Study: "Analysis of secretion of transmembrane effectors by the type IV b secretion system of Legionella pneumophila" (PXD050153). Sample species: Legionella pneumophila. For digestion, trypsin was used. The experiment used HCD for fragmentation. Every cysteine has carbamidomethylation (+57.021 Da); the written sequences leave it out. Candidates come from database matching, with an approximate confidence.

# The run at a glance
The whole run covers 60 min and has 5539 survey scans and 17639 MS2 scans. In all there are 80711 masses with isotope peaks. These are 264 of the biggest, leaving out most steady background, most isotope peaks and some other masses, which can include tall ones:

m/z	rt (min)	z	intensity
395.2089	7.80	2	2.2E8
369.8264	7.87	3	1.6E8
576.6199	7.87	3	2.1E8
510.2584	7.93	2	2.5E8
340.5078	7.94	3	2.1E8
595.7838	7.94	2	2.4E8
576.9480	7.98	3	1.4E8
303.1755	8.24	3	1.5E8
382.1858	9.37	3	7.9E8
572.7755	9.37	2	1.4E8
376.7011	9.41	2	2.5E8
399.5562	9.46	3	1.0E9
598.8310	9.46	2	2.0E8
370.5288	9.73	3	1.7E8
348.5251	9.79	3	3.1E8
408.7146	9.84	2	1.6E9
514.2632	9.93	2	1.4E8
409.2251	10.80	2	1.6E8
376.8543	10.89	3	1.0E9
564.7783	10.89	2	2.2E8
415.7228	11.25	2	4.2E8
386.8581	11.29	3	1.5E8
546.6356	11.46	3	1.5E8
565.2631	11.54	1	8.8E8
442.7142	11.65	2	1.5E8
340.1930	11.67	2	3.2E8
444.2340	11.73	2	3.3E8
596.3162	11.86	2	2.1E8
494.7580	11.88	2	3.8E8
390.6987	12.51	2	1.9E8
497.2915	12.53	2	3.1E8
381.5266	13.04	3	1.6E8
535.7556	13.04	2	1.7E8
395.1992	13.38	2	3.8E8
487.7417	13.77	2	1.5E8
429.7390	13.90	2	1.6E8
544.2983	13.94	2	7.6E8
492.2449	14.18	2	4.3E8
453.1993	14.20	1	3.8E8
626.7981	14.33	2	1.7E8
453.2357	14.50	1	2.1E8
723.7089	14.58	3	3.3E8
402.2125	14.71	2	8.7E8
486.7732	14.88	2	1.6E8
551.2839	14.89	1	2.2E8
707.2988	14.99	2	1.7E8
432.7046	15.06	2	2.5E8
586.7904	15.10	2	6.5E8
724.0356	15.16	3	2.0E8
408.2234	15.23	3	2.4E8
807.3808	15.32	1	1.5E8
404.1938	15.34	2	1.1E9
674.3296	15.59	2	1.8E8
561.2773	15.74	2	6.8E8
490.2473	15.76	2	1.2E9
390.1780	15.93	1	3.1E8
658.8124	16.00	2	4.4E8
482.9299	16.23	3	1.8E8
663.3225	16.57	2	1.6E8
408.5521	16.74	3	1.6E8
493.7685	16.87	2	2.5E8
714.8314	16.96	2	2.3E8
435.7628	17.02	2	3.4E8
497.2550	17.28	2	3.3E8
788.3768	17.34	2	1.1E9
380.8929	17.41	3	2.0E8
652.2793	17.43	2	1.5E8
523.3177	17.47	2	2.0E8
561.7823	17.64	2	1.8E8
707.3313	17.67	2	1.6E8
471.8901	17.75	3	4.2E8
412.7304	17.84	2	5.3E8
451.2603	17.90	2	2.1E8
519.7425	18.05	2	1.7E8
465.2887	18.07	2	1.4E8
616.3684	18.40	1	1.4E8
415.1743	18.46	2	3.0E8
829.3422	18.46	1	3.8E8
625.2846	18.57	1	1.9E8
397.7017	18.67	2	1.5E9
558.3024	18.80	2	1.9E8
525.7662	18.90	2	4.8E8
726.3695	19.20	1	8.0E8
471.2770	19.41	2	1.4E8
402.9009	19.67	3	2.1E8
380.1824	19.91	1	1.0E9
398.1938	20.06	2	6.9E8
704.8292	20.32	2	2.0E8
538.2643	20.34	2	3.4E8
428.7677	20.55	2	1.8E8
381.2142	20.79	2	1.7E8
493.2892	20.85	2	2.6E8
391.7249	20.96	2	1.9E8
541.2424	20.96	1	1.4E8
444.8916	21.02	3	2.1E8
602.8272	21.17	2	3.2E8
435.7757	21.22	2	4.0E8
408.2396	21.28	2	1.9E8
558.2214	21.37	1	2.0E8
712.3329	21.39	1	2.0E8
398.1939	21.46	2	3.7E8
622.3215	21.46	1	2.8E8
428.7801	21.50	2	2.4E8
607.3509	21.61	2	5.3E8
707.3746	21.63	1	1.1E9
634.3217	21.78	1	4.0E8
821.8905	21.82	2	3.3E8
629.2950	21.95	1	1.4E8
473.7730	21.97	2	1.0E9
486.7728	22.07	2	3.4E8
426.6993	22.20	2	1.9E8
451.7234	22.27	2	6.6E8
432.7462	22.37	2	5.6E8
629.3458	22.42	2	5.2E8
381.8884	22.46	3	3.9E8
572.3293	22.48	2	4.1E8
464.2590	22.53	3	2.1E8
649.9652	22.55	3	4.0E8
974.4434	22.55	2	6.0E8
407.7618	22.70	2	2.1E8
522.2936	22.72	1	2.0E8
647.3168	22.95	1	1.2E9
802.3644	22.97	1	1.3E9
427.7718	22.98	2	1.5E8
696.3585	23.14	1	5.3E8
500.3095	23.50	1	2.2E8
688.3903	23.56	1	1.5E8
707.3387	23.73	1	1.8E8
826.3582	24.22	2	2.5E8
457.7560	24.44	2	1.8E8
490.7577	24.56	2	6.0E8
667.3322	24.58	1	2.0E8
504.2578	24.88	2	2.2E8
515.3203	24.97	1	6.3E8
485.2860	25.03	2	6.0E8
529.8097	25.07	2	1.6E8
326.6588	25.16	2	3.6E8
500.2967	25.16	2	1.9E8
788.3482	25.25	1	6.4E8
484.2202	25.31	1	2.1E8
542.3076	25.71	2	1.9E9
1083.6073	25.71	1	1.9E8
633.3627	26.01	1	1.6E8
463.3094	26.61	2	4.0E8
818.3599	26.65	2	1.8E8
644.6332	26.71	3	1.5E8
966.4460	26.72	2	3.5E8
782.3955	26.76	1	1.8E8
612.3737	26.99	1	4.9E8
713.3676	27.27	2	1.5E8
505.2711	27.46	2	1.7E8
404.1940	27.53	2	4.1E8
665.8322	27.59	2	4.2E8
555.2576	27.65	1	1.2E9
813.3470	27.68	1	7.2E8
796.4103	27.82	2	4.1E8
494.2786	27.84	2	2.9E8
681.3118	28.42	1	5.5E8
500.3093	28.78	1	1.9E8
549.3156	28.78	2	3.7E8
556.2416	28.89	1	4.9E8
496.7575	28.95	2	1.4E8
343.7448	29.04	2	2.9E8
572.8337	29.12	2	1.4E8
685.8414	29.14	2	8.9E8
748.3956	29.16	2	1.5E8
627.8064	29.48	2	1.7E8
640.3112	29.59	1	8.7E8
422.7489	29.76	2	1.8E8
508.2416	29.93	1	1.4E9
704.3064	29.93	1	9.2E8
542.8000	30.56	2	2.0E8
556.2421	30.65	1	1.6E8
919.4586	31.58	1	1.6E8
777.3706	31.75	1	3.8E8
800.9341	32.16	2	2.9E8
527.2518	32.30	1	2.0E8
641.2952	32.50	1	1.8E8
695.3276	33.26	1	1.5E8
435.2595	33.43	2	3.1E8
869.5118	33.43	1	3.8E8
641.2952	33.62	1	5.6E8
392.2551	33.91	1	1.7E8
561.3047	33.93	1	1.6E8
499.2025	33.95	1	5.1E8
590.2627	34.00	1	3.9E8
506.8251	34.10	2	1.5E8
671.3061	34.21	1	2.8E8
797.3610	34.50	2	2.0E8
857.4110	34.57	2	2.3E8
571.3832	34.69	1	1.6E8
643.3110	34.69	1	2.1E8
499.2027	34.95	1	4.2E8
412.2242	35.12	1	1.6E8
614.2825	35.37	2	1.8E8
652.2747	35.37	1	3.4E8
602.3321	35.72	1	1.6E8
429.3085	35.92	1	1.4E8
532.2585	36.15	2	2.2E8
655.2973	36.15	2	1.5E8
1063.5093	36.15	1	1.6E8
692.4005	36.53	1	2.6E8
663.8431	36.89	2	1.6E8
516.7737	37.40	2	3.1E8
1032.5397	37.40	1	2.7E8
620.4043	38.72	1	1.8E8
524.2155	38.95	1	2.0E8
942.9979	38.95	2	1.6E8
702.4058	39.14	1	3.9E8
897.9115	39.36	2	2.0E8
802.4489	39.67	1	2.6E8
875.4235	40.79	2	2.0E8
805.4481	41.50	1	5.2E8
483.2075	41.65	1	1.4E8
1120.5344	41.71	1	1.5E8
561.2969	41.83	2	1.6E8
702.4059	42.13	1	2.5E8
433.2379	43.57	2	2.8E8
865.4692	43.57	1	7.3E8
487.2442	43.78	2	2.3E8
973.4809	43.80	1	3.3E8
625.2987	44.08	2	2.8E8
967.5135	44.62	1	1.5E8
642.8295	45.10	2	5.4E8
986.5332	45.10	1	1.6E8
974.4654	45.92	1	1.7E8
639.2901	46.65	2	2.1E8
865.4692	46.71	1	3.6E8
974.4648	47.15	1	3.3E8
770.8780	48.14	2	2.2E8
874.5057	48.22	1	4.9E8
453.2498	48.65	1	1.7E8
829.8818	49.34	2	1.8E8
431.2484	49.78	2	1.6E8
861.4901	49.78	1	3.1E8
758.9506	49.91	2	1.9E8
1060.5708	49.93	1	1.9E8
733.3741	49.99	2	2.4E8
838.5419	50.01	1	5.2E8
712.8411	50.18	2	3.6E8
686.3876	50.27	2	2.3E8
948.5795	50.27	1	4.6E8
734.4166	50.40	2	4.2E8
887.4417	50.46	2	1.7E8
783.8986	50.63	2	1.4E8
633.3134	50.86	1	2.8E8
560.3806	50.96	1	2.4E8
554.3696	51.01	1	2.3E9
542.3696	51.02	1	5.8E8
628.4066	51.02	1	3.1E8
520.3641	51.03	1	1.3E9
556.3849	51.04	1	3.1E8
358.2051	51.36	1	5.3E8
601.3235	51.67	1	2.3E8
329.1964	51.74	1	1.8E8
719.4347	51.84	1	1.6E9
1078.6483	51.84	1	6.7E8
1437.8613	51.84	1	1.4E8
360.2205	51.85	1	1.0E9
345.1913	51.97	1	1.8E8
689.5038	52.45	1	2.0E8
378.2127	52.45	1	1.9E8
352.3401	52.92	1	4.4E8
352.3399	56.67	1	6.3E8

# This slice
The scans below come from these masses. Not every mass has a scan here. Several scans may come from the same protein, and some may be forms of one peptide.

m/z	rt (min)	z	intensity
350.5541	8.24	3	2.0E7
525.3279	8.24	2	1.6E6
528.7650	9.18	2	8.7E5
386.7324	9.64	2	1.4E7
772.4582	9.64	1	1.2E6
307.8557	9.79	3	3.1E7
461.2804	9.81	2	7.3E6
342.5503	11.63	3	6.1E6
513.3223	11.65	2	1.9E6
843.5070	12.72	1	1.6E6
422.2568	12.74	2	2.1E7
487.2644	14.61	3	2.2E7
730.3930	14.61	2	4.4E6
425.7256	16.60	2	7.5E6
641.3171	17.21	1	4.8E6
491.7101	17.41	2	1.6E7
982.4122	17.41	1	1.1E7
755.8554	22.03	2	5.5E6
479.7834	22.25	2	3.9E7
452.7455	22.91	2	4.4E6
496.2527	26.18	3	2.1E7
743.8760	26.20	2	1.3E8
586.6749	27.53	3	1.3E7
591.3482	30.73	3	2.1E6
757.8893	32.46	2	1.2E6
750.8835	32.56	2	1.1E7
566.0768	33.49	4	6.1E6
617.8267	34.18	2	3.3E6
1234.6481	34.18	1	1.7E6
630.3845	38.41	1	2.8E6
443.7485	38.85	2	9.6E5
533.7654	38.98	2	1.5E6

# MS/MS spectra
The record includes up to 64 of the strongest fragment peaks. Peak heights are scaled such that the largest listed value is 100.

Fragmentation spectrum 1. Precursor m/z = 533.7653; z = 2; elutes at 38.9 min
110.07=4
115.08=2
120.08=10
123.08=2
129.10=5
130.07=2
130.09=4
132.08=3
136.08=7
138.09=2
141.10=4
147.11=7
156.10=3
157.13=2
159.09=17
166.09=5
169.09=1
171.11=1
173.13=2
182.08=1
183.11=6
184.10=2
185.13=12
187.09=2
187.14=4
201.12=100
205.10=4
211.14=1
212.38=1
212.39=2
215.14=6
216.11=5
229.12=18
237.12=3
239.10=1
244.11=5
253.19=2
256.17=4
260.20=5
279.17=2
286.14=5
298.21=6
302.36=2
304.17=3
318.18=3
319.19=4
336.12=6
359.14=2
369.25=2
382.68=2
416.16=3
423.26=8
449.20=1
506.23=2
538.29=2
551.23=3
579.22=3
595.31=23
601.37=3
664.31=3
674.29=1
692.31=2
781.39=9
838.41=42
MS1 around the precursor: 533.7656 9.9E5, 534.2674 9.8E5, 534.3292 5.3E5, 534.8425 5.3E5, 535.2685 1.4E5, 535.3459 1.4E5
Suggested sequence: DLGWGDYLK - very high, 99%
Source protein: Lpg2327 family Dot/Icm T4SS effector (JBJ86_05630, A0AAN5PIP4)
Annotation: y1-H2O (129.10), y1-NH3 (130.09), immonium Y (136.08), y1 (147.11), immonium W (159.09), internal-LG (171.11), a2 (201.12), internal-GW-CO (216.11), b2 (229.12), internal-GW (244.11), y2 (260.20), b3 (286.14), internal-GDY (336.12), internal-WGD (359.14), y6-NH3^2 (382.68), internal-GWGD (416.16), y3 (423.26), internal-GDYL (449.20), y4 (538.29), y5 (595.31), y6 (781.39), y7 (838.41)

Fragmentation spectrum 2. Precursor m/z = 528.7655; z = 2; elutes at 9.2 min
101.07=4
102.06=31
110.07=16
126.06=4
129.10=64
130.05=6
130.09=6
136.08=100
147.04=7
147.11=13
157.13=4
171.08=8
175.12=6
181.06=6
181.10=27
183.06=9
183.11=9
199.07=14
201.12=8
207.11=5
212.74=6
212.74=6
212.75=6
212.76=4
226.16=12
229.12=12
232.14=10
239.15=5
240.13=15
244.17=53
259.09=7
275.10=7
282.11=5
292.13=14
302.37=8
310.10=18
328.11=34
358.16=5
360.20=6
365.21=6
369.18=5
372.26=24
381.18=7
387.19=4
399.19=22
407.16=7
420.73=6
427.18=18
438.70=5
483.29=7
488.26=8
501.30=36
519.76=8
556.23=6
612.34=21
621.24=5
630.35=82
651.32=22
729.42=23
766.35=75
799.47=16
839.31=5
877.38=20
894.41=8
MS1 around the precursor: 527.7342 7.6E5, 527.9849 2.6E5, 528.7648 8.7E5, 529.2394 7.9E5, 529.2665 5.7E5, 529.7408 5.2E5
Suggested sequence: (-17.03)-QSEVEEKPK - very high, 99%
Source protein: Lpg2327 family Dot/Icm T4SS effector (JBJ86_05630, A0AAN5PIP4)
Annotation: immonium Q (101.07), immonium E (102.06), y1-H2O (129.10), y1-NH3 (130.09), y1 (147.11), a2 (171.08), b2-H2O (181.06), b2 (199.07), y2-H2O (226.16), y2 (244.17), b3-H2O (310.10), b3 (328.11), internal-EVE (358.16), y6^2 (365.21), internal-EEK-H2O (369.18), y3 (372.26), internal-EEK (387.19), a4 (399.19), y7-H2O^2 (420.73), b4 (427.18), y4-H2O (483.29), y4 (501.30), precursor-H2O^2 (519.76), b5 (556.23), y5-H2O (612.34), y5 (630.35), y6 (729.42)

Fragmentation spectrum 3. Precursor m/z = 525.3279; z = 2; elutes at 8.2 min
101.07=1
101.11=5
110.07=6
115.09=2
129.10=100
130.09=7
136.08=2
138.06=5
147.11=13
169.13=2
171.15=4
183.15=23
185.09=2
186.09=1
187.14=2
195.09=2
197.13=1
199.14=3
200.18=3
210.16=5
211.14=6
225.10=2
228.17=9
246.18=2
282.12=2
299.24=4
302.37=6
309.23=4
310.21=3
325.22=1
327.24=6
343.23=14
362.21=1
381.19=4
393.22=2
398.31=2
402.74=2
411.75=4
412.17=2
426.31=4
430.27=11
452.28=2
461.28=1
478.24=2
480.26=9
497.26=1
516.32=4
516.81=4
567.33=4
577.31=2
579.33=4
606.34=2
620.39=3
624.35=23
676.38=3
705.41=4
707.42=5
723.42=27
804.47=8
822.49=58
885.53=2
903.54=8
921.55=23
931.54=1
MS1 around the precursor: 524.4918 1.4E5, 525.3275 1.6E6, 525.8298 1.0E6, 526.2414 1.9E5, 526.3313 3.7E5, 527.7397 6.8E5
Suggested sequence: KVVVGHSPVK - very high, 99%
Source protein: SPOR domain-containing protein (JBJ86_01950, A0AAN5PH53)
Annotation: a1 (101.11), immonium H (110.07), y1-H2O (129.10), y1-NH3 (130.09), y1 (147.11), internal-PV-CO (169.13), internal-VV-CO (171.15), internal-SP (185.09), internal-GH (195.09), internal-PV (197.13), internal-VV (199.14), a2 (200.18), b2-H2O (210.16), b2-NH3 (211.14), internal-HS (225.10), b2 (228.17), y2 (246.18), internal-GHS (282.12), a3 (299.24), b3-H2O (309.23), b3-NH3 (310.21), y3-H2O (325.22), b3 (327.24), y3 (343.23), y7^2 (362.21), internal-VGHS (381.19), internal-VVGH (393.22), a4 (398.31), b8^2 (402.74), y8^2 (411.75), b4 (426.31), y4 (430.27), b9^2 (452.28), y9^2 (461.28), precursor-H2O^2 (516.32), precursor-NH3^2 (516.81), y5 (567.33), y6-H2O (606.34), b6 (620.39), y6 (624.35), y7-H2O (705.41), b7 (707.42), y7 (723.42), b8 (804.47), y8 (822.49), b9-H2O (885.53), b9 (903.54), y9 (921.55)

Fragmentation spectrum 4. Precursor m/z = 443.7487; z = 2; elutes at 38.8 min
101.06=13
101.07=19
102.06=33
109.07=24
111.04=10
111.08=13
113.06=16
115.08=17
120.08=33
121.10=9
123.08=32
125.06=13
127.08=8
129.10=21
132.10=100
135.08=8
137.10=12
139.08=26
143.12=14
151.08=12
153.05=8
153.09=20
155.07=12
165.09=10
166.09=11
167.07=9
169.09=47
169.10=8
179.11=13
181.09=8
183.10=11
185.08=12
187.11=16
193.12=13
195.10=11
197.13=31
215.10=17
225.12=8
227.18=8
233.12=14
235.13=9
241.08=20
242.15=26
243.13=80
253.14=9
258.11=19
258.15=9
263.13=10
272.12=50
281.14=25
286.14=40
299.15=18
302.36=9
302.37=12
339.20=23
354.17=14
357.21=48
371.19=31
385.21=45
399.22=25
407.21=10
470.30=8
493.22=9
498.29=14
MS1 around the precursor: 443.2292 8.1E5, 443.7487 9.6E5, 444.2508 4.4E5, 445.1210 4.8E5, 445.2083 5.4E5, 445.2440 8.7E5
Suggested sequence: VDGIIQEL - low, 50%; else VDGILQEL - low, 50%
I/L variants: identical fragment masses.
Source protein: Lpg2327 family Dot/Icm T4SS effector (JBJ86_05630, A0AAN5PIP4)
Annotation for the first candidate: immonium Q (101.07), immonium E (102.06), y1 (132.10), a2 (187.11), b2 (215.10), y2-H2O (243.13), b3 (272.12), internal-DGI (286.14), a4 (357.21), y3-H2O (371.19), b4 (385.21), internal-DGII (399.22), a5 (470.30), b5 (498.29)

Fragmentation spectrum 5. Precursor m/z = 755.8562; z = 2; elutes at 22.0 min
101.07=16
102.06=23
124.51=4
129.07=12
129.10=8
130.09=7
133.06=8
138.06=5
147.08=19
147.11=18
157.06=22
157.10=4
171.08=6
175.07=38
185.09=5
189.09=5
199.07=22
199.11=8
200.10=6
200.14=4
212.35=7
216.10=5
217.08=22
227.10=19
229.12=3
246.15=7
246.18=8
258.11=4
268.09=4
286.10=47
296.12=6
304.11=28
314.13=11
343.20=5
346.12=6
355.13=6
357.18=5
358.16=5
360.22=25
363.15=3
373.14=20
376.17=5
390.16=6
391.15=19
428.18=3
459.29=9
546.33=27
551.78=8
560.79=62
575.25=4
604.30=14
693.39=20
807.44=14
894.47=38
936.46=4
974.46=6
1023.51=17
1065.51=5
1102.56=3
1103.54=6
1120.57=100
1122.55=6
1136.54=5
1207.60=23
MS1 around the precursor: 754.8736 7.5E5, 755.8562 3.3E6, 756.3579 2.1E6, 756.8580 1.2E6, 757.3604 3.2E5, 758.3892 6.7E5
Suggested sequence: SSQ(+0.98)SPESNFSVNVK - very high, 99%
Source protein: SPOR domain-containing protein (JBJ86_01950, A0AAN5PH53)
Annotation: immonium E (102.06), y1-H2O (129.10), y1-NH3 (130.09), a2 (147.08), y1 (147.11), b2-H2O (157.06), internal-SP-CO (157.10), b2 (175.07), internal-SP (185.09), internal-SQ(+0.98)-CO (189.09), internal-SQ(+0.98)-H2O (199.07), internal-PE-CO (199.11), internal-SQ(+0.98) (217.08), internal-PE (227.10), y2 (246.18), b3-H2O (286.10), internal-Q(+0.98)SP-H2O (296.12), b3 (304.11), internal-Q(+0.98)SP (314.13), y3-NH3 (343.20), y3 (360.22), a4 (363.15), b4-H2O (373.14), b4 (391.15), internal-PESN (428.18), y4 (459.29), y5 (546.33), y10-H2O^2 (551.78), y10^2 (560.79), internal-PESNF (575.25), y11^2 (604.30), y6 (693.39), y7 (807.44), y8 (894.47), y9 (1023.51), y10-H2O (1102.56), y10-NH3 (1103.54), y10 (1120.57), y11 (1207.60)

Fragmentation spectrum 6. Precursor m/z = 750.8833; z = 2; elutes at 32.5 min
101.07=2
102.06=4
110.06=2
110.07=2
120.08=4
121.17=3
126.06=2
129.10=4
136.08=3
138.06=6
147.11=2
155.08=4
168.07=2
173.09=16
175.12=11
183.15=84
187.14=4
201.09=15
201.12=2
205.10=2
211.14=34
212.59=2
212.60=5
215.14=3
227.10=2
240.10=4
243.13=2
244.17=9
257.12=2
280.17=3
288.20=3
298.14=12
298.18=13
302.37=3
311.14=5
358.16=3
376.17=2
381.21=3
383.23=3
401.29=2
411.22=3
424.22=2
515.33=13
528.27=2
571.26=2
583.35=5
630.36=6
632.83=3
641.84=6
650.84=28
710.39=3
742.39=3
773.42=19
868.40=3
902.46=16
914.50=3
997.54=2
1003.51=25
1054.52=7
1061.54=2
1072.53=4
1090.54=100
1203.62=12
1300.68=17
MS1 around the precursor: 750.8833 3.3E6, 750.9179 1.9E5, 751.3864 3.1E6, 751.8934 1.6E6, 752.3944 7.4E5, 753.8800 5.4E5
Suggested sequence: AEPISTEE(+14.02)DNLIR - high, 90%
Source protein: SPOR domain-containing protein (JBJ86_01950, A0AAN5PH53)
Annotation: immonium E (102.06), a2 (173.09), y1 (175.12), internal-PI-CO (183.15), b2 (201.09), internal-IS (201.12), internal-PI (211.14), internal-EP (227.10), internal-PIS-H2O (280.17), y2 (288.20), b3 (298.14), internal-PIS (298.18), a4 (383.23), y3 (401.29), b4 (411.22), y4 (515.33), internal-PISTE (528.27), y5 (630.36), y11-H2O^2 (641.84), y11^2 (650.84), y6 (773.42), y7 (902.46), y8 (1003.51), y9-H2O (1072.53), y9 (1090.54), y10 (1203.62), y11 (1300.68)

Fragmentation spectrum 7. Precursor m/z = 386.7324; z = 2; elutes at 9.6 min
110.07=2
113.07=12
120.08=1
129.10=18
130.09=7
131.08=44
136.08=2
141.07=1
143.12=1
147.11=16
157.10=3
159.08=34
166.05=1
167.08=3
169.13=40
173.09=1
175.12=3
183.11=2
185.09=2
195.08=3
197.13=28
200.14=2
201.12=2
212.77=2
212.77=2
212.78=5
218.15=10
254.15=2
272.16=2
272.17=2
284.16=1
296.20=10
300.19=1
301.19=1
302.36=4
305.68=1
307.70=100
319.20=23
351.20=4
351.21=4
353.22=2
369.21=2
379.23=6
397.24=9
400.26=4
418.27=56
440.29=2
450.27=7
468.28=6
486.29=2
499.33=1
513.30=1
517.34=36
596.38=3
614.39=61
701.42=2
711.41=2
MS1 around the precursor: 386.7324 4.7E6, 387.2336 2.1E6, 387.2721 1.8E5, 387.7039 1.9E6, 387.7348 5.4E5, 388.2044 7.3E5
Suggested sequence: ASPVVTAK - very high, 99%
Source protein: SPOR domain-containing protein (JBJ86_01950, A0AAN5PH53)
Annotation: y1-H2O (129.10), y1-NH3 (130.09), a2 (131.08), b2-H2O (141.07), y1 (147.11), internal-SP-CO (157.10), b2 (159.08), internal-SP-H2O (167.08), internal-PV-CO (169.13), internal-TA (173.09), internal-SP (185.09), internal-PV (197.13), y2-H2O (200.14), y2-NH3 (201.12), y2 (218.15), internal-VTA-H2O (254.15), internal-VTA (272.16), internal-SPV (284.16), internal-PVV (296.20), internal-VVT (300.19), y3-H2O (301.19), y6^2 (307.70), y3 (319.20), y7^2 (351.21), internal-PVVT (397.24), y4-H2O (400.26), y4 (418.27), internal-PVVTA (468.28), y5-H2O (499.33), y5 (517.34), y6-H2O (596.38), y6 (614.39), y7 (701.42)

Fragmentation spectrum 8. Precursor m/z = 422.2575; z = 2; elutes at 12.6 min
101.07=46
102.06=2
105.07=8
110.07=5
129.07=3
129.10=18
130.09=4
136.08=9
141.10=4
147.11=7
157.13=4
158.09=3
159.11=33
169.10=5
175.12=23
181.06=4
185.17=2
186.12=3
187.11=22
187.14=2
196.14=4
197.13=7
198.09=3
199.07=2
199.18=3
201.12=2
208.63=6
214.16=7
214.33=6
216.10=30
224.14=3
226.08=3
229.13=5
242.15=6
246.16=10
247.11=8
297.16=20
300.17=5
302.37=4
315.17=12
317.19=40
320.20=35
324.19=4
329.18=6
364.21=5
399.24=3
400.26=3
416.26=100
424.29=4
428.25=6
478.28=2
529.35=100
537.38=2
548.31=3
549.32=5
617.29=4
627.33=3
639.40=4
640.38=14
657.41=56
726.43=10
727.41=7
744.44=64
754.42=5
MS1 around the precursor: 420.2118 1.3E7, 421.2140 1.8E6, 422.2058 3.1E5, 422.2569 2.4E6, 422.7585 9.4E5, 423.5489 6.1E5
Suggested sequence: VSQIVAAR - very high, 99%
Source protein: SPOR domain-containing protein (JBJ86_01950, A0AAN5PH53)
Annotation: immonium Q (101.07), y1-NH3 (158.09), a2 (159.11), b2-H2O (169.10), y1 (175.12), b2 (187.11), internal-SQ-H2O (198.09), y4^2 (208.63), internal-QI-CO (214.16), internal-SQ (216.10), y2-NH3 (229.13), internal-QI (242.15), y2 (246.16), b3-H2O (297.16), y3-NH3 (300.17), b3 (315.17), y3 (317.19), internal-SQI (329.18), y7-NH3^2 (364.21), y4-NH3 (399.24), a4 (400.26), y4 (416.26), b4 (428.25), y5 (529.35), y6-NH3 (640.38), y6 (657.41), y7-H2O (726.43), y7-NH3 (727.41), y7 (744.44)

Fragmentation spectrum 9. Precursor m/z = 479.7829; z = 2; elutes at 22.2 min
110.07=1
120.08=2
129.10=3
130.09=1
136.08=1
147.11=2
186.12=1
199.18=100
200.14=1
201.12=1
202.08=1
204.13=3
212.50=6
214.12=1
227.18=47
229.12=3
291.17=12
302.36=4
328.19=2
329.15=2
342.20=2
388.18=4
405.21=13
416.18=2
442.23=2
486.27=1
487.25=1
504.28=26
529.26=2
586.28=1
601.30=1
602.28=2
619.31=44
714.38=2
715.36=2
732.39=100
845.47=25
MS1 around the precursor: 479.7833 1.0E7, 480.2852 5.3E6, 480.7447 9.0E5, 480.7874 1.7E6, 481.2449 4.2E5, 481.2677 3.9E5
Suggested sequence: IILDISER - high, 90%
Source protein: EAL domain-containing protein (O6C86_00535, A0AAP3HBG2)
Annotation: a2 (199.18), internal-IS (201.12), b2 (227.18), internal-LD (229.12), internal-ILD (342.20), y4-H2O (486.27), y4-NH3 (487.25), y4 (504.28), y5-H2O (601.30), y5-NH3 (602.28), y5 (619.31), y6-H2O (714.38), y6-NH3 (715.36), y6 (732.39), y7 (845.47)

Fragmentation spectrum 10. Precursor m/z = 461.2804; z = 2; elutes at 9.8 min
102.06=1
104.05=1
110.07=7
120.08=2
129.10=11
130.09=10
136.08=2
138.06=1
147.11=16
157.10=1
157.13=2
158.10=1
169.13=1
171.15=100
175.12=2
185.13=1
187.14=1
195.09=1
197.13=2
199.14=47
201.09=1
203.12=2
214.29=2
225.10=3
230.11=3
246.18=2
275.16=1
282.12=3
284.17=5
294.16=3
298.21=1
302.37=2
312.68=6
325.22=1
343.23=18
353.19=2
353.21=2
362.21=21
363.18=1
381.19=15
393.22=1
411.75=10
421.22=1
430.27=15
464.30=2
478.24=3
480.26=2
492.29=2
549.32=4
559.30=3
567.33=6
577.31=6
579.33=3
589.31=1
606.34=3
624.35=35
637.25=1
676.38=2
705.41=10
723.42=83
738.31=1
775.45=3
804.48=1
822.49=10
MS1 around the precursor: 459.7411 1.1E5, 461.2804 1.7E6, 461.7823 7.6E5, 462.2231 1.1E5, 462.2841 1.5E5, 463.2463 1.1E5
Relative to scan 3, the neutral mass is about 128.10 Da lighter. Shared peaks include that scan's y3, y4, y5, y6, y7, y7^2, y8 and y8^2. Shifted by that mass: that scan's b3 to 199.14 (b2 here), b4 to 298.21 (b3 here), b6 to 492.29 (b5 here), b7 to 579.33 (b6 here), b8 to 676.38 (b7 here).
Suggested sequence: VVVGHSPVK - very high, 99%
Source protein: SPOR domain-containing protein (JBJ86_01950, A0AAN5PH53)
Annotation: immonium H (110.07), y1-H2O (129.10), y1-NH3 (130.09), y1 (147.11), internal-VG (157.10), internal-PV-CO (169.13), a2 (171.15), internal-GH (195.09), internal-PV (197.13), b2 (199.14), internal-HS (225.10), y2 (246.18), y5-H2O^2 (275.16), internal-GHS (282.12), y5^2 (284.17), internal-VGH (294.16), b3 (298.21), y6^2 (312.68), y3-H2O (325.22), y3 (343.23), y7-H2O^2 (353.21), y7^2 (362.21), internal-VGHS (381.19), internal-VVGH (393.22), y8^2 (411.75), internal-HSPV (421.22), y4 (430.27), a5 (464.30), b5 (492.29), y5-H2O (549.32), y5 (567.33), b6 (579.33), y6-H2O (606.34), y6 (624.35), b7 (676.38), y7-H2O (705.41), y7 (723.42), b8 (775.45), y8-H2O (804.48), y8 (822.49)

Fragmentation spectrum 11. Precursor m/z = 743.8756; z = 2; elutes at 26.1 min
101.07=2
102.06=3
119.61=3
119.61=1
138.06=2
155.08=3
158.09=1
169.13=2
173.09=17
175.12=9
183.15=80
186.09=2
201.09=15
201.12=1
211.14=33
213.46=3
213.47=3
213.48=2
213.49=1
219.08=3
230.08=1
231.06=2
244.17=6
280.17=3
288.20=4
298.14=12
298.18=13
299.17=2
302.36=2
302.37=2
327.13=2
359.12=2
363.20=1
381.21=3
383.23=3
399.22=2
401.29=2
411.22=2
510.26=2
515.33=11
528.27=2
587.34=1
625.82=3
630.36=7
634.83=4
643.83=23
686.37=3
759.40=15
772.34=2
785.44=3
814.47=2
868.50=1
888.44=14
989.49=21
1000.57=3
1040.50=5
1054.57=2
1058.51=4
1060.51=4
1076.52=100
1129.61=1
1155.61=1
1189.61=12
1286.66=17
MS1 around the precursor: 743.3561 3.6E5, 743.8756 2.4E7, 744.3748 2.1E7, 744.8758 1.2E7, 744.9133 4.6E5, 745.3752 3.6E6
Relative to scan 6, this peptide measures about 14.02 Da lighter. Shared peaks include scan 6's b2, b3, b4, y1, y2, y3, y4 and y5. Moved by the same mass: that scan's y6 to 759.40, y7 to 888.44, y8 to 989.49, y9 to 1076.52, y10 to 1189.61.
Suggested sequence: AEPISTEEDNLIR - very high, 99%
Source protein: SPOR domain-containing protein (JBJ86_01950, A0AAN5PH53)
Annotation: immonium E (102.06), y1-NH3 (158.09), a2 (173.09), y1 (175.12), internal-PI-CO (183.15), b2 (201.09), internal-IS (201.12), internal-PI (211.14), internal-DN (230.08), internal-PIS-H2O (280.17), y2 (288.20), b3 (298.14), internal-PIS (298.18), a4 (383.23), internal-PIST (399.22), y3 (401.29), b4 (411.22), y4 (515.33), internal-PISTE (528.27), y5 (630.36), y11-H2O^2 (634.83), y11^2 (643.83), y6 (759.40), y7 (888.44), y8 (989.49), y9-H2O (1058.51), y9 (1076.52), y10 (1189.61), y11 (1286.66)
Probable co-eluting peptide: DDQESVNIETIPK/2 at m/z 744.37, with b2 (231.06), y2 (244.17), b3 (359.12), y5 (587.34), y7 (814.47), y9 (1000.57), y10 (1129.61)

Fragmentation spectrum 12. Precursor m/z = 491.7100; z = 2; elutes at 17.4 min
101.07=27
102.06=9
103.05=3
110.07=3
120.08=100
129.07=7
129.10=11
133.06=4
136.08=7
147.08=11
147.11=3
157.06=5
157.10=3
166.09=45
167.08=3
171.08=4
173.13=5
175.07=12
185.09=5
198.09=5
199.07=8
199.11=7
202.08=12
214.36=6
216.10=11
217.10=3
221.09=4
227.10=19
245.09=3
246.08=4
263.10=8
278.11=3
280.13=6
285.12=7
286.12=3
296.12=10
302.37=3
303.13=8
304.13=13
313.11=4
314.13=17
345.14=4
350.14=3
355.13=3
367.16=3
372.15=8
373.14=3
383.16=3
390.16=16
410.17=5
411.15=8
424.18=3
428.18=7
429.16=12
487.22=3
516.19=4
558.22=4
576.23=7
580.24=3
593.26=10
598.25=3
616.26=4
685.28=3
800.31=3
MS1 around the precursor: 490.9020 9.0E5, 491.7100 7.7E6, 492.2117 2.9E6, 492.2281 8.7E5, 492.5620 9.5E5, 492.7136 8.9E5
Suggested sequence: SSQSPESNF - very high, 99%
Source protein: SPOR domain-containing protein (JBJ86_01950, A0AAN5PH53)
Annotation: immonium Q (101.07), immonium E (102.06), immonium F (120.08), a2 (147.08), b2-H2O (157.06), internal-SP-CO (157.10), y1 (166.09), internal-SP-H2O (167.08), b2 (175.07), internal-SP (185.09), internal-SQ-H2O (198.09), internal-PE-CO (199.11), internal-SN (202.08), internal-SQ (216.10), internal-PE (227.10), y2-NH3 (263.10), y2 (280.13), b3-H2O (285.12), internal-SPE-H2O (296.12), b3 (303.13), internal-SPE (314.13), y3-NH3 (350.14), y3 (367.16), b4-H2O (372.15), b4-NH3 (373.14), b4 (390.16), internal-PESN (428.18), b5 (487.22), y5-NH3 (576.23), y5 (593.26), b6-H2O (598.25), b6 (616.26), b7-H2O (685.28), b8-NH3 (800.31)

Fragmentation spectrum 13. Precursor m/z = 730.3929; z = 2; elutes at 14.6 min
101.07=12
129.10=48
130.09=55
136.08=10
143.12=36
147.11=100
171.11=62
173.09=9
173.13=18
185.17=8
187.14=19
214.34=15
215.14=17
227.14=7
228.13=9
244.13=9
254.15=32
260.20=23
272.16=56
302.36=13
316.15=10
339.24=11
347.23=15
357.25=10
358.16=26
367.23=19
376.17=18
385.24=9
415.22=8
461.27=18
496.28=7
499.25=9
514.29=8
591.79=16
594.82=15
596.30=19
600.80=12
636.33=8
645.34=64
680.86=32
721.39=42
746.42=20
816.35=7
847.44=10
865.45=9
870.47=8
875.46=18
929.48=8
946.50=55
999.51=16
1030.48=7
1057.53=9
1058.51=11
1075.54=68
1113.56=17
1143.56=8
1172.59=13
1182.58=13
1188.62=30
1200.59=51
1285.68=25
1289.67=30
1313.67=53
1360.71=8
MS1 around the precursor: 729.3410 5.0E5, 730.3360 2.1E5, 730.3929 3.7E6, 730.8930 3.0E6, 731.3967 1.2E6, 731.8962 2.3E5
Suggested sequence: VATLEAERENSIK - very high, 99%
Source protein: SPOR domain-containing protein (JBJ86_01950, A0AAN5PH53)
Annotation: y1-H2O (129.10), y1-NH3 (130.09), a2 (143.12), y1 (147.11), b2 (171.11), internal-AT (173.09), internal-TL-CO (187.14), internal-TL (215.14), b3-H2O (254.15), y2 (260.20), b3 (272.16), y3 (347.23), a4 (357.25), b4-H2O (367.23), b4 (385.24), internal-ATLE (415.22), y4 (461.27), b5-H2O (496.28), b5 (514.29), b11-H2O^2 (591.79), y10^2 (594.82), b11^2 (600.80), y11-H2O^2 (636.33), y11^2 (645.34), y12^2 (680.86), precursor-H2O^2 (721.39), y6 (746.42), b8 (870.47), y7 (875.46), y8-NH3 (929.48), y8 (946.50), b9 (999.51), y9-H2O (1057.53), y9-NH3 (1058.51), y9 (1075.54), b10 (1113.56), a11 (1172.59), b11-H2O (1182.58), y10 (1188.62), b11 (1200.59), a12 (1285.68), y11 (1289.67), b12 (1313.67), y12 (1360.71)

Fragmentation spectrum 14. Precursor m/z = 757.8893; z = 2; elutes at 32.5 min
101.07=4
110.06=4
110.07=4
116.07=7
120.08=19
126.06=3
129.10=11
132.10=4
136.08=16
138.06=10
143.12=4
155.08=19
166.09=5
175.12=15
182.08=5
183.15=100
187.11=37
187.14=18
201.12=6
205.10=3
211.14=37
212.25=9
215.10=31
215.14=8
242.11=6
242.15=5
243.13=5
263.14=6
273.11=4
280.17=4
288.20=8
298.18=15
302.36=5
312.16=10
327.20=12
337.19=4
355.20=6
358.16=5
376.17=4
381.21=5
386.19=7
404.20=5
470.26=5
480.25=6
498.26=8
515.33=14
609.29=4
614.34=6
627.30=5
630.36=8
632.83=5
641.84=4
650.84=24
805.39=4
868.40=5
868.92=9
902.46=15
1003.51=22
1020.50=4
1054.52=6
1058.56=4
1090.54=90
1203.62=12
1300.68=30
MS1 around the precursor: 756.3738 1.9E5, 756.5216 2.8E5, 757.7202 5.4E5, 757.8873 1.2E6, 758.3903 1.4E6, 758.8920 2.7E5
Suggested sequence: AE(+14.02)PISTE(+14.02)EDNLIR - low, 50%; else AE(+14.02)PISTEE(+14.02)DNLIR - low, 40%
The fragments leave the site open.
Source protein: SPOR domain-containing protein (JBJ86_01950, A0AAN5PH53)
Annotation for the first candidate: y1 (175.12), internal-PI-CO (183.15), a2 (187.11), internal-IS (201.12), internal-PI (211.14), b2 (215.10), internal-E(+14.02)E (273.11), internal-PIS-H2O (280.17), y2 (288.20), internal-PIS (298.18), b3 (312.16), y4 (515.33), y5 (630.36), y11-H2O^2 (641.84), y11^2 (650.84), y7 (902.46), y8 (1003.51), y9 (1090.54), y10 (1203.62), y11 (1300.68)

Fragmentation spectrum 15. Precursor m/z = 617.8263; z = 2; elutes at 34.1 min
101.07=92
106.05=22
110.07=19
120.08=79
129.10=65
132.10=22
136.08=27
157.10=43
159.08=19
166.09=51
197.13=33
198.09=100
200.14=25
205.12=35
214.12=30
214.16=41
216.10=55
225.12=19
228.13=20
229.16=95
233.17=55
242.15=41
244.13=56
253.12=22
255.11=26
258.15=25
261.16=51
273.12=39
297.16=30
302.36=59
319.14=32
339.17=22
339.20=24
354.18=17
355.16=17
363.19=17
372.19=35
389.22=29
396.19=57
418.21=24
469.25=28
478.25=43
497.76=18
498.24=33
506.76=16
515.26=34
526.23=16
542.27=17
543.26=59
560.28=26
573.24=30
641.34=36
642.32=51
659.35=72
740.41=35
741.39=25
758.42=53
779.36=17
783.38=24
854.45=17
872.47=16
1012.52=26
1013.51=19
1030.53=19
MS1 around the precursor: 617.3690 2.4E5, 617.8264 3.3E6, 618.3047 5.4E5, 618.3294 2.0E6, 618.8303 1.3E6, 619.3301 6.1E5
Suggested sequence: QLNGFVVNTGVS - very high, 99%
Source protein: SPOR domain-containing protein (JBJ86_01950, A0AAN5PH53)
Annotation: a1 (101.07), y1 (106.05), immonium F (120.08), internal-GV-CO (129.10), internal-GV (157.10), internal-TG (159.08), internal-NT-H2O (198.09), internal-LN-CO (200.14), y2 (205.12), internal-VN (214.12), a2 (214.16), internal-NT (216.10), b2-NH3 (225.12), internal-LN (228.13), b2 (242.15), y3-H2O (244.13), internal-NTG-H2O (255.11), internal-TGV (258.15), internal-NTG (273.12), internal-NGF (319.14), b3-NH3 (339.17), y4 (363.19), internal-VNTG (372.19), b4-NH3 (396.19), internal-NGFV (418.21), b5-H2O (542.27), b5-NH3 (543.26), b5 (560.28), b6-H2O (641.34), b6-NH3 (642.32), b6 (659.35), b7-H2O (740.41), b7-NH3 (741.39), b7 (758.42), b8-H2O (854.45), b8 (872.47), b10-H2O (1012.52), b10-NH3 (1013.51), b10 (1030.53)

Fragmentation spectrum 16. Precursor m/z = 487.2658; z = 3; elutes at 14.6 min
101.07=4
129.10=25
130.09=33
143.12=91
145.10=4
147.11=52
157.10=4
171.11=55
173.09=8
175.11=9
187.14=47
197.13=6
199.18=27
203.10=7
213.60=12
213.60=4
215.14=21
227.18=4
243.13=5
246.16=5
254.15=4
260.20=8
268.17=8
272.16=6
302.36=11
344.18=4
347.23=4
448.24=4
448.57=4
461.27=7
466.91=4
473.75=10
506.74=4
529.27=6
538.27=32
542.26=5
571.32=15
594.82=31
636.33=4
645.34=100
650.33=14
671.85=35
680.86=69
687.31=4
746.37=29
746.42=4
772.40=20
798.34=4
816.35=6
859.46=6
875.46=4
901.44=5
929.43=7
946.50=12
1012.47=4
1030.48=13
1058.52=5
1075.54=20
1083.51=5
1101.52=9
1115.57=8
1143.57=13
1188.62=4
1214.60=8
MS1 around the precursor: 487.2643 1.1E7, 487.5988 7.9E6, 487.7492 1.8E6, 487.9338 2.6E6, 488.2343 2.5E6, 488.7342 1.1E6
Same neutral mass as scan 13, in a different charge state and at about the same time. The peaks in common include scan 13's y6, y7, y8, y9, y10, y10^2, y11^2 and y12^2.
Suggested sequence: VATLEAERENSIK - very high, 99%
Source protein: SPOR domain-containing protein (JBJ86_01950, A0AAN5PH53)
Annotation: y1-H2O (129.10), y1-NH3 (130.09), a2 (143.12), internal-AT-CO (145.10), y1 (147.11), b2 (171.11), internal-AT (173.09), internal-TL-CO (187.14), internal-TL-H2O (197.13), internal-TL (215.14), internal-LE (243.13), b3-H2O (254.15), y2 (260.20), b3 (272.16), internal-TLE (344.18), y3 (347.23), y4 (461.27), y8^2 (473.75), y9-H2O^2 (529.27), y9^2 (538.27), y10^2 (594.82), y11-H2O^2 (636.33), y11^2 (645.34), y12-H2O^2 (671.85), y12^2 (680.86), y6 (746.42), y7 (875.46), y8 (946.50), y9-NH3 (1058.52), y9 (1075.54), y10 (1188.62)

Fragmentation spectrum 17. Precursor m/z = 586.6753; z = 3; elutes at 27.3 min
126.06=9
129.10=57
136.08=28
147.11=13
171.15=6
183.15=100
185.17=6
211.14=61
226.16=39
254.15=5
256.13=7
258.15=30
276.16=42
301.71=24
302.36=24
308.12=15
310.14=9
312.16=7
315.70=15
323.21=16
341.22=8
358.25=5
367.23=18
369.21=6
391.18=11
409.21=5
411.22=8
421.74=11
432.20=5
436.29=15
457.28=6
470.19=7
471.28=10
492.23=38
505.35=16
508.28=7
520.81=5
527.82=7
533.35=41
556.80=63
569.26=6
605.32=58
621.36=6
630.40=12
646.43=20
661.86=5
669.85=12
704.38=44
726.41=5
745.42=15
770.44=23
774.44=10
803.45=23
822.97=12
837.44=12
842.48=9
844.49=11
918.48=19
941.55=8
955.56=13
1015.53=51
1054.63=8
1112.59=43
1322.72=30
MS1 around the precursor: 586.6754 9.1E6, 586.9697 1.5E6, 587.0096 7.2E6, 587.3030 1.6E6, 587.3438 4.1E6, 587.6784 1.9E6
Suggested sequence: LPPKPLPPDVVITDEK - very high, 99%
Source protein: SPOR domain-containing protein (JBJ86_01950, A0AAN5PH53)
Annotation: y1-H2O (129.10), y1 (147.11), a2 (183.15), b2 (211.14), internal-PK (226.16), y2-H2O (258.15), y2 (276.16), internal-PPD (310.14), internal-PDV (312.16), internal-PPK (323.21), y3 (391.18), internal-PPDV (409.21), internal-PDVV (411.22), b4 (436.29), y4 (492.23), a5 (505.35), internal-PPDVV (508.28), b10^2 (527.82), b5 (533.35), y10^2 (556.80), y5 (605.32), internal-PPDVVI (621.36), internal-PPKPLP (630.40), b6 (646.43), y12^2 (661.86), y6 (704.38), y14^2 (774.44), y7 (803.45), y15^2 (822.97), y8 (918.48), b9 (955.56), y9 (1015.53), b10 (1054.63), y10 (1112.59), y12 (1322.72)

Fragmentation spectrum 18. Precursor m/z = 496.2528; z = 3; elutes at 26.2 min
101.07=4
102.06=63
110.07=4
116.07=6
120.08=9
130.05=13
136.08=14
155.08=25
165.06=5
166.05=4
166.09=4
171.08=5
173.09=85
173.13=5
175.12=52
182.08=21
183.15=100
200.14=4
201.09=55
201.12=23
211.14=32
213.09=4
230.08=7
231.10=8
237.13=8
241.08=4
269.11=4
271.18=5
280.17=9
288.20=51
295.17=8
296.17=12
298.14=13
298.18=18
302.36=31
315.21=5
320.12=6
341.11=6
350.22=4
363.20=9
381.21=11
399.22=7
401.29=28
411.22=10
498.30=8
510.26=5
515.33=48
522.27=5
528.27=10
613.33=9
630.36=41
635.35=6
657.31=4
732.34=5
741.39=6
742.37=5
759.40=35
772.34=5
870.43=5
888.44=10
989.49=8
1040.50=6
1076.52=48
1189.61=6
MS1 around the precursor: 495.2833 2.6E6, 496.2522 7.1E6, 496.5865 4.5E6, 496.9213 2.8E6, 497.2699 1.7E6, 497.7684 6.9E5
The same neutral mass as scan 11, at another charge and at about the same time. The peaks in common include that scan's y3, y4, y5, y6, y7, y8, y9 and y10.
Suggested sequence: AEPISTEEDNLIR - very high, 99%
Source protein: SPOR domain-containing protein (JBJ86_01950, A0AAN5PH53)
Annotation: immonium E (102.06), a2 (173.09), internal-IS-CO (173.13), y1 (175.12), internal-PI-CO (183.15), b2 (201.09), internal-IS (201.12), internal-PI (211.14), internal-TE-H2O (213.09), internal-DN (230.08), internal-TE (231.10), y2-NH3 (271.18), internal-PIS-H2O (280.17), y2 (288.20), b3 (298.14), internal-PIS (298.18), internal-PIST (399.22), y3 (401.29), b4 (411.22), y4-NH3 (498.30), y4 (515.33), internal-PISTE (528.27), y5-NH3 (613.33), y5 (630.36), internal-PISTEE (657.31), y6-H2O (741.39), y6-NH3 (742.37), y6 (759.40), y7-H2O (870.43), y7 (888.44), y8 (989.49), y9 (1076.52), y10 (1189.61)

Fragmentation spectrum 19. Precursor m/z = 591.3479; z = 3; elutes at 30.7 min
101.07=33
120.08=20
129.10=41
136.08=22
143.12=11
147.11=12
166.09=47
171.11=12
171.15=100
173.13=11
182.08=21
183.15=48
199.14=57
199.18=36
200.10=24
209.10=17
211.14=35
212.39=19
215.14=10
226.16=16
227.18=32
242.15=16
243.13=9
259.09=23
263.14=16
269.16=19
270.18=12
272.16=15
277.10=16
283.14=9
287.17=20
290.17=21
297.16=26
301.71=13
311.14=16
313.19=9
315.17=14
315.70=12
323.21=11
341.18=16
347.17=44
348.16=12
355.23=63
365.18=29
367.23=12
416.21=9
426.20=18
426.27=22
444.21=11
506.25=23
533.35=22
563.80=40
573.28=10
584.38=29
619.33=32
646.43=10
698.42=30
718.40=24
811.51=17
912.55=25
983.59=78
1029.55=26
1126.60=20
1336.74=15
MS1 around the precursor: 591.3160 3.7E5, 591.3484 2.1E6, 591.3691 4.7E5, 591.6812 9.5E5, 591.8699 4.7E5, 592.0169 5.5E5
Against scan 17, the neutral mass is about 14.02 Da heavier. Shared peaks include scan 17's b2, b5, b6 and y1. Shifted by that mass: scan 17's y2 to 290.17, y4 to 506.25, y5 to 619.33, y6 to 718.40, y9 to 1029.55.
Suggested sequence: LPPKPLPPDVVITDE(+14.02)K - high, 90%
Source protein: SPOR domain-containing protein (JBJ86_01950, A0AAN5PH53)
Annotation: y1-H2O (129.10), y1 (147.11), a2 (183.15), b2 (211.14), y2-H2O (272.16), y2 (290.17), internal-PPK (323.21), y4 (506.25), b5 (533.35), y10^2 (563.80), y5 (619.33), b6 (646.43), y6 (718.40), y9 (1029.55), y10 (1126.60), y12 (1336.74)

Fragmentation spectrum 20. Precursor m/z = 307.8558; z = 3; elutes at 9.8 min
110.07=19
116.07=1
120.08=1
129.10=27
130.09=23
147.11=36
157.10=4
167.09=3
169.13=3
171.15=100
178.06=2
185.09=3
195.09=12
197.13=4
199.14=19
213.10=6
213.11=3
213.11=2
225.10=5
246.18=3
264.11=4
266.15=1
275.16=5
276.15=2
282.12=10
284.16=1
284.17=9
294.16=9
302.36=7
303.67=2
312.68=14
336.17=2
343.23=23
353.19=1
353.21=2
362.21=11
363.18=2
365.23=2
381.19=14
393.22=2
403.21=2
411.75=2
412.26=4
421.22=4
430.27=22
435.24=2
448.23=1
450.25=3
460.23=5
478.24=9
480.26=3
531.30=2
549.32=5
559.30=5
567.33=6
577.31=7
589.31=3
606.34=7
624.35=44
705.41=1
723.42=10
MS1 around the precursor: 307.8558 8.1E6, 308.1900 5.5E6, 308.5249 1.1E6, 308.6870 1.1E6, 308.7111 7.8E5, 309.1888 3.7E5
Same neutral mass as scan 10, in a different charge state and at about the same time. Recurring here: scan 10's y4, y5, y5^2, y6, y6^2, y7, y7^2 and y8^2.
Suggested sequence: VVVGHSPVK - very high, 99%
Source protein: SPOR domain-containing protein (JBJ86_01950, A0AAN5PH53)
Annotation: immonium H (110.07), y1-H2O (129.10), y1-NH3 (130.09), y1 (147.11), internal-VG (157.10), internal-GH-CO (167.09), internal-PV-CO (169.13), a2 (171.15), internal-SP (185.09), internal-GH (195.09), internal-PV (197.13), b2 (199.14), internal-HS (225.10), y2 (246.18), internal-GHS-H2O (264.11), internal-SPV-H2O (266.15), y5-H2O^2 (275.16), internal-GHS (282.12), internal-SPV (284.16), y5^2 (284.17), internal-VGH (294.16), y6-H2O^2 (303.67), y6^2 (312.68), y3 (343.23), y7-H2O^2 (353.21), y7^2 (362.21), internal-VGHS (381.19), internal-VVGH (393.22), y8^2 (411.75), y4-H2O (412.26), internal-HSPV (421.22), y4 (430.27), y5-H2O (549.32), y5 (567.33), y6-H2O (606.34), y6 (624.35), y7-H2O (705.41), y7 (723.42)

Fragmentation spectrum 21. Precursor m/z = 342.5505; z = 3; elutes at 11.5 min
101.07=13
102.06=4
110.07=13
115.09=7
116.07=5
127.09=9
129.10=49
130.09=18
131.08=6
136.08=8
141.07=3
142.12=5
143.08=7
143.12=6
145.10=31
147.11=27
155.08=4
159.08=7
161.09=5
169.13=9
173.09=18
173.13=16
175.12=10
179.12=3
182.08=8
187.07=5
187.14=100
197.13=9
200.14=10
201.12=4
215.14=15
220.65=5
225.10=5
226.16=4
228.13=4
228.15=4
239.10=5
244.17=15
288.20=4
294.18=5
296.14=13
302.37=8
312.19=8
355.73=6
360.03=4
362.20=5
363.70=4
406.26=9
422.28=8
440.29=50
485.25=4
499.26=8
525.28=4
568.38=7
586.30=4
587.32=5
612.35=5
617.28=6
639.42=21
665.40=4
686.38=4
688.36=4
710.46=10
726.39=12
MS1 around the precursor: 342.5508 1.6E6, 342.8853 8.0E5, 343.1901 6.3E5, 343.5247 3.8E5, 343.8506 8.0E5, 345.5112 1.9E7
Suggested sequence: TLTAAKPPVK - very high, 98%
Source protein: SPOR domain-containing protein (JBJ86_01950, A0AAN5PH53)
Annotation: internal-AA-CO (115.09), y1-H2O (129.10), y1-NH3 (130.09), internal-AA (143.08), internal-TA-CO (145.10), y1 (147.11), internal-TA-H2O (155.08), internal-TA (173.09), a2 (187.14), b2-H2O (197.13), internal-AK (200.14), b2 (215.14), y4^2 (220.65), internal-KP (226.16), internal-PPV (294.18), y7^2 (355.73), y8^2 (406.26), y4-H2O (422.28), y4 (440.29), y5 (568.38), y6 (639.42), b7-H2O (665.40), y7 (710.46)

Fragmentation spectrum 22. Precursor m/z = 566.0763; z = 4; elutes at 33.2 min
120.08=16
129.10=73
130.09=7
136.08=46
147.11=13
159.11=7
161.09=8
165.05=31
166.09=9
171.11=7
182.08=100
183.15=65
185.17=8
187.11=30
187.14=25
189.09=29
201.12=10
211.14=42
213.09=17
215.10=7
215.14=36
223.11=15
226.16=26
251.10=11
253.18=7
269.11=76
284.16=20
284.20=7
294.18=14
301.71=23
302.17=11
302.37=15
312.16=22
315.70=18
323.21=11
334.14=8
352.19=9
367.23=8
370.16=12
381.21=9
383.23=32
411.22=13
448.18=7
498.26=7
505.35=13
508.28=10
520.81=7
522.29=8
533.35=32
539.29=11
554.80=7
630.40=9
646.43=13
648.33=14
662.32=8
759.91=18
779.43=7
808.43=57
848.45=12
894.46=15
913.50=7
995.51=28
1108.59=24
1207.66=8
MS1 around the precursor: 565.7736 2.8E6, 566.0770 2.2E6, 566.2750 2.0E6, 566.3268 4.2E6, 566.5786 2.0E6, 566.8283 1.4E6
Compared with scan 17, the neutral mass is about 503.27 Da heavier. The peaks in common include scan 17's b2, b5, b6 and y1. Moved by the same mass: scan 17's y2 to 779.43 (y6 here), y3 to 894.46 (y7 here), y4 to 995.51 (y8 here), y5 to 1108.59 (y9 here), y6 to 1207.66 (y10 here).
Suggested sequence: LPPKPLPPDVVITDEKEVFK - very high, 99%
Source protein: SPOR domain-containing protein (JBJ86_01950, A0AAN5PH53)
Annotation: immonium F (120.08), y1-H2O (129.10), y1-NH3 (130.09), y1 (147.11), a2 (183.15), b2 (211.14), y2 (294.18), internal-PDV (312.16), internal-PPK (323.21), y6-H2O^2 (381.21), internal-PDVV (411.22), y8^2 (498.26), a5 (505.35), internal-PPDVV (508.28), y4 (522.29), b5 (533.35), y14^3 (539.29), y9^2 (554.80), internal-PPKPLP (630.40), b6 (646.43), y13^2 (759.91), y6 (779.43), y14^2 (808.43), y7 (894.46), y16^2 (913.50), y8 (995.51), y9 (1108.59), y10 (1207.66)

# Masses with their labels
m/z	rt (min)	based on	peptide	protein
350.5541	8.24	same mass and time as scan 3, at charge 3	KVVVGHSPVK	SPOR domain-containing protein (A0AAN5PH53)
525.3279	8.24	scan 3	KVVVGHSPVK	SPOR domain-containing protein (A0AAN5PH53)
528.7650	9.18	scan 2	(-17.03)-QSEVEEKPK	Lpg2327 family Dot/Icm T4SS effector (A0AAN5PIP4)
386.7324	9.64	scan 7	ASPVVTAK	SPOR domain-containing protein (A0AAN5PH53)
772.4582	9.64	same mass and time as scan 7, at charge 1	ASPVVTAK	SPOR domain-containing protein (A0AAN5PH53)
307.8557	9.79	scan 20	VVVGHSPVK	SPOR domain-containing protein (A0AAN5PH53)
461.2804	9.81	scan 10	VVVGHSPVK	SPOR domain-containing protein (A0AAN5PH53)
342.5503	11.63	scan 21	TLTAAKPPVK	SPOR domain-containing protein (A0AAN5PH53)
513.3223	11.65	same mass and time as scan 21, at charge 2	TLTAAKPPVK	SPOR domain-containing protein (A0AAN5PH53)
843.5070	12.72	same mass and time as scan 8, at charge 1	VSQIVAAR	SPOR domain-containing protein (A0AAN5PH53)
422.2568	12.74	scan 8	VSQIVAAR	SPOR domain-containing protein (A0AAN5PH53)
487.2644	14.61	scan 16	VATLEAERENSIK	SPOR domain-containing protein (A0AAN5PH53)
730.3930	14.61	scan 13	VATLEAERENSIK	SPOR domain-containing protein (A0AAN5PH53)
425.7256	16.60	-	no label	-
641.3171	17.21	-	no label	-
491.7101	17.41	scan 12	SSQSPESNF	SPOR domain-containing protein (A0AAN5PH53)
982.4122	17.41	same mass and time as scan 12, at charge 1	SSQSPESNF	SPOR domain-containing protein (A0AAN5PH53)
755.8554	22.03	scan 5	SSQ(+0.98)SPESNFSVNVK	SPOR domain-containing protein (A0AAN5PH53)
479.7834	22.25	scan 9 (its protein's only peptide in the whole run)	IILDISER	EAL domain-containing protein (A0AAP3HBG2) (rests on one peptide)
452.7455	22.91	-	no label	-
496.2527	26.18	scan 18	AEPISTEEDNLIR	SPOR domain-containing protein (A0AAN5PH53)
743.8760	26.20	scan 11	AEPISTEEDNLIR	SPOR domain-containing protein (A0AAN5PH53)
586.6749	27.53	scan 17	LPPKPLPPDVVITDEK	SPOR domain-containing protein (A0AAN5PH53)
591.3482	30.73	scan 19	LPPKPLPPDVVITDE(+14.02)K	SPOR domain-containing protein (A0AAN5PH53)
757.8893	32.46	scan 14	AE(+14.02)PISTE(+14.02)EDNLIR (site uncertain)	SPOR domain-containing protein (A0AAN5PH53)
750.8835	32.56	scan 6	AEPISTEE(+14.02)DNLIR	SPOR domain-containing protein (A0AAN5PH53)
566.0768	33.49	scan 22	LPPKPLPPDVVITDEKEVFK	SPOR domain-containing protein (A0AAN5PH53)
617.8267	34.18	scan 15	QLNGFVVNTGVS	SPOR domain-containing protein (A0AAN5PH53)
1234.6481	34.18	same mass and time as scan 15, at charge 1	QLNGFVVNTGVS	SPOR domain-containing protein (A0AAN5PH53)
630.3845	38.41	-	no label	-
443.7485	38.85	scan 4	VDGIIQEL (I or L uncertain)	Lpg2327 family Dot/Icm T4SS effector (A0AAN5PIP4)
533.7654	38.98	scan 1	DLGWGDYLK	Lpg2327 family Dot/Icm T4SS effector (A0AAN5PIP4)

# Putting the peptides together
- Scans 1, 2 and 4: 3 peptides of Lpg2327 family Dot/Icm T4SS effector (JBJ86_05630, A0AAN5PIP4). These scans cover residues 138-146, 162-169 and 238-246 of its 297 residues.
- Scans 3, 5, 6, 7, 8, 10, 11, 12, 13, 14, 15, 16, 17, 18, 19, 20, 21 and 22: 12 peptides of SPOR domain-containing protein (JBJ86_01950, A0AAN5PH53). These scans cover residues 34-67, 91-103, 107-119, 140-157, 164-171, 221-230 and 245-256 of its 256 residues.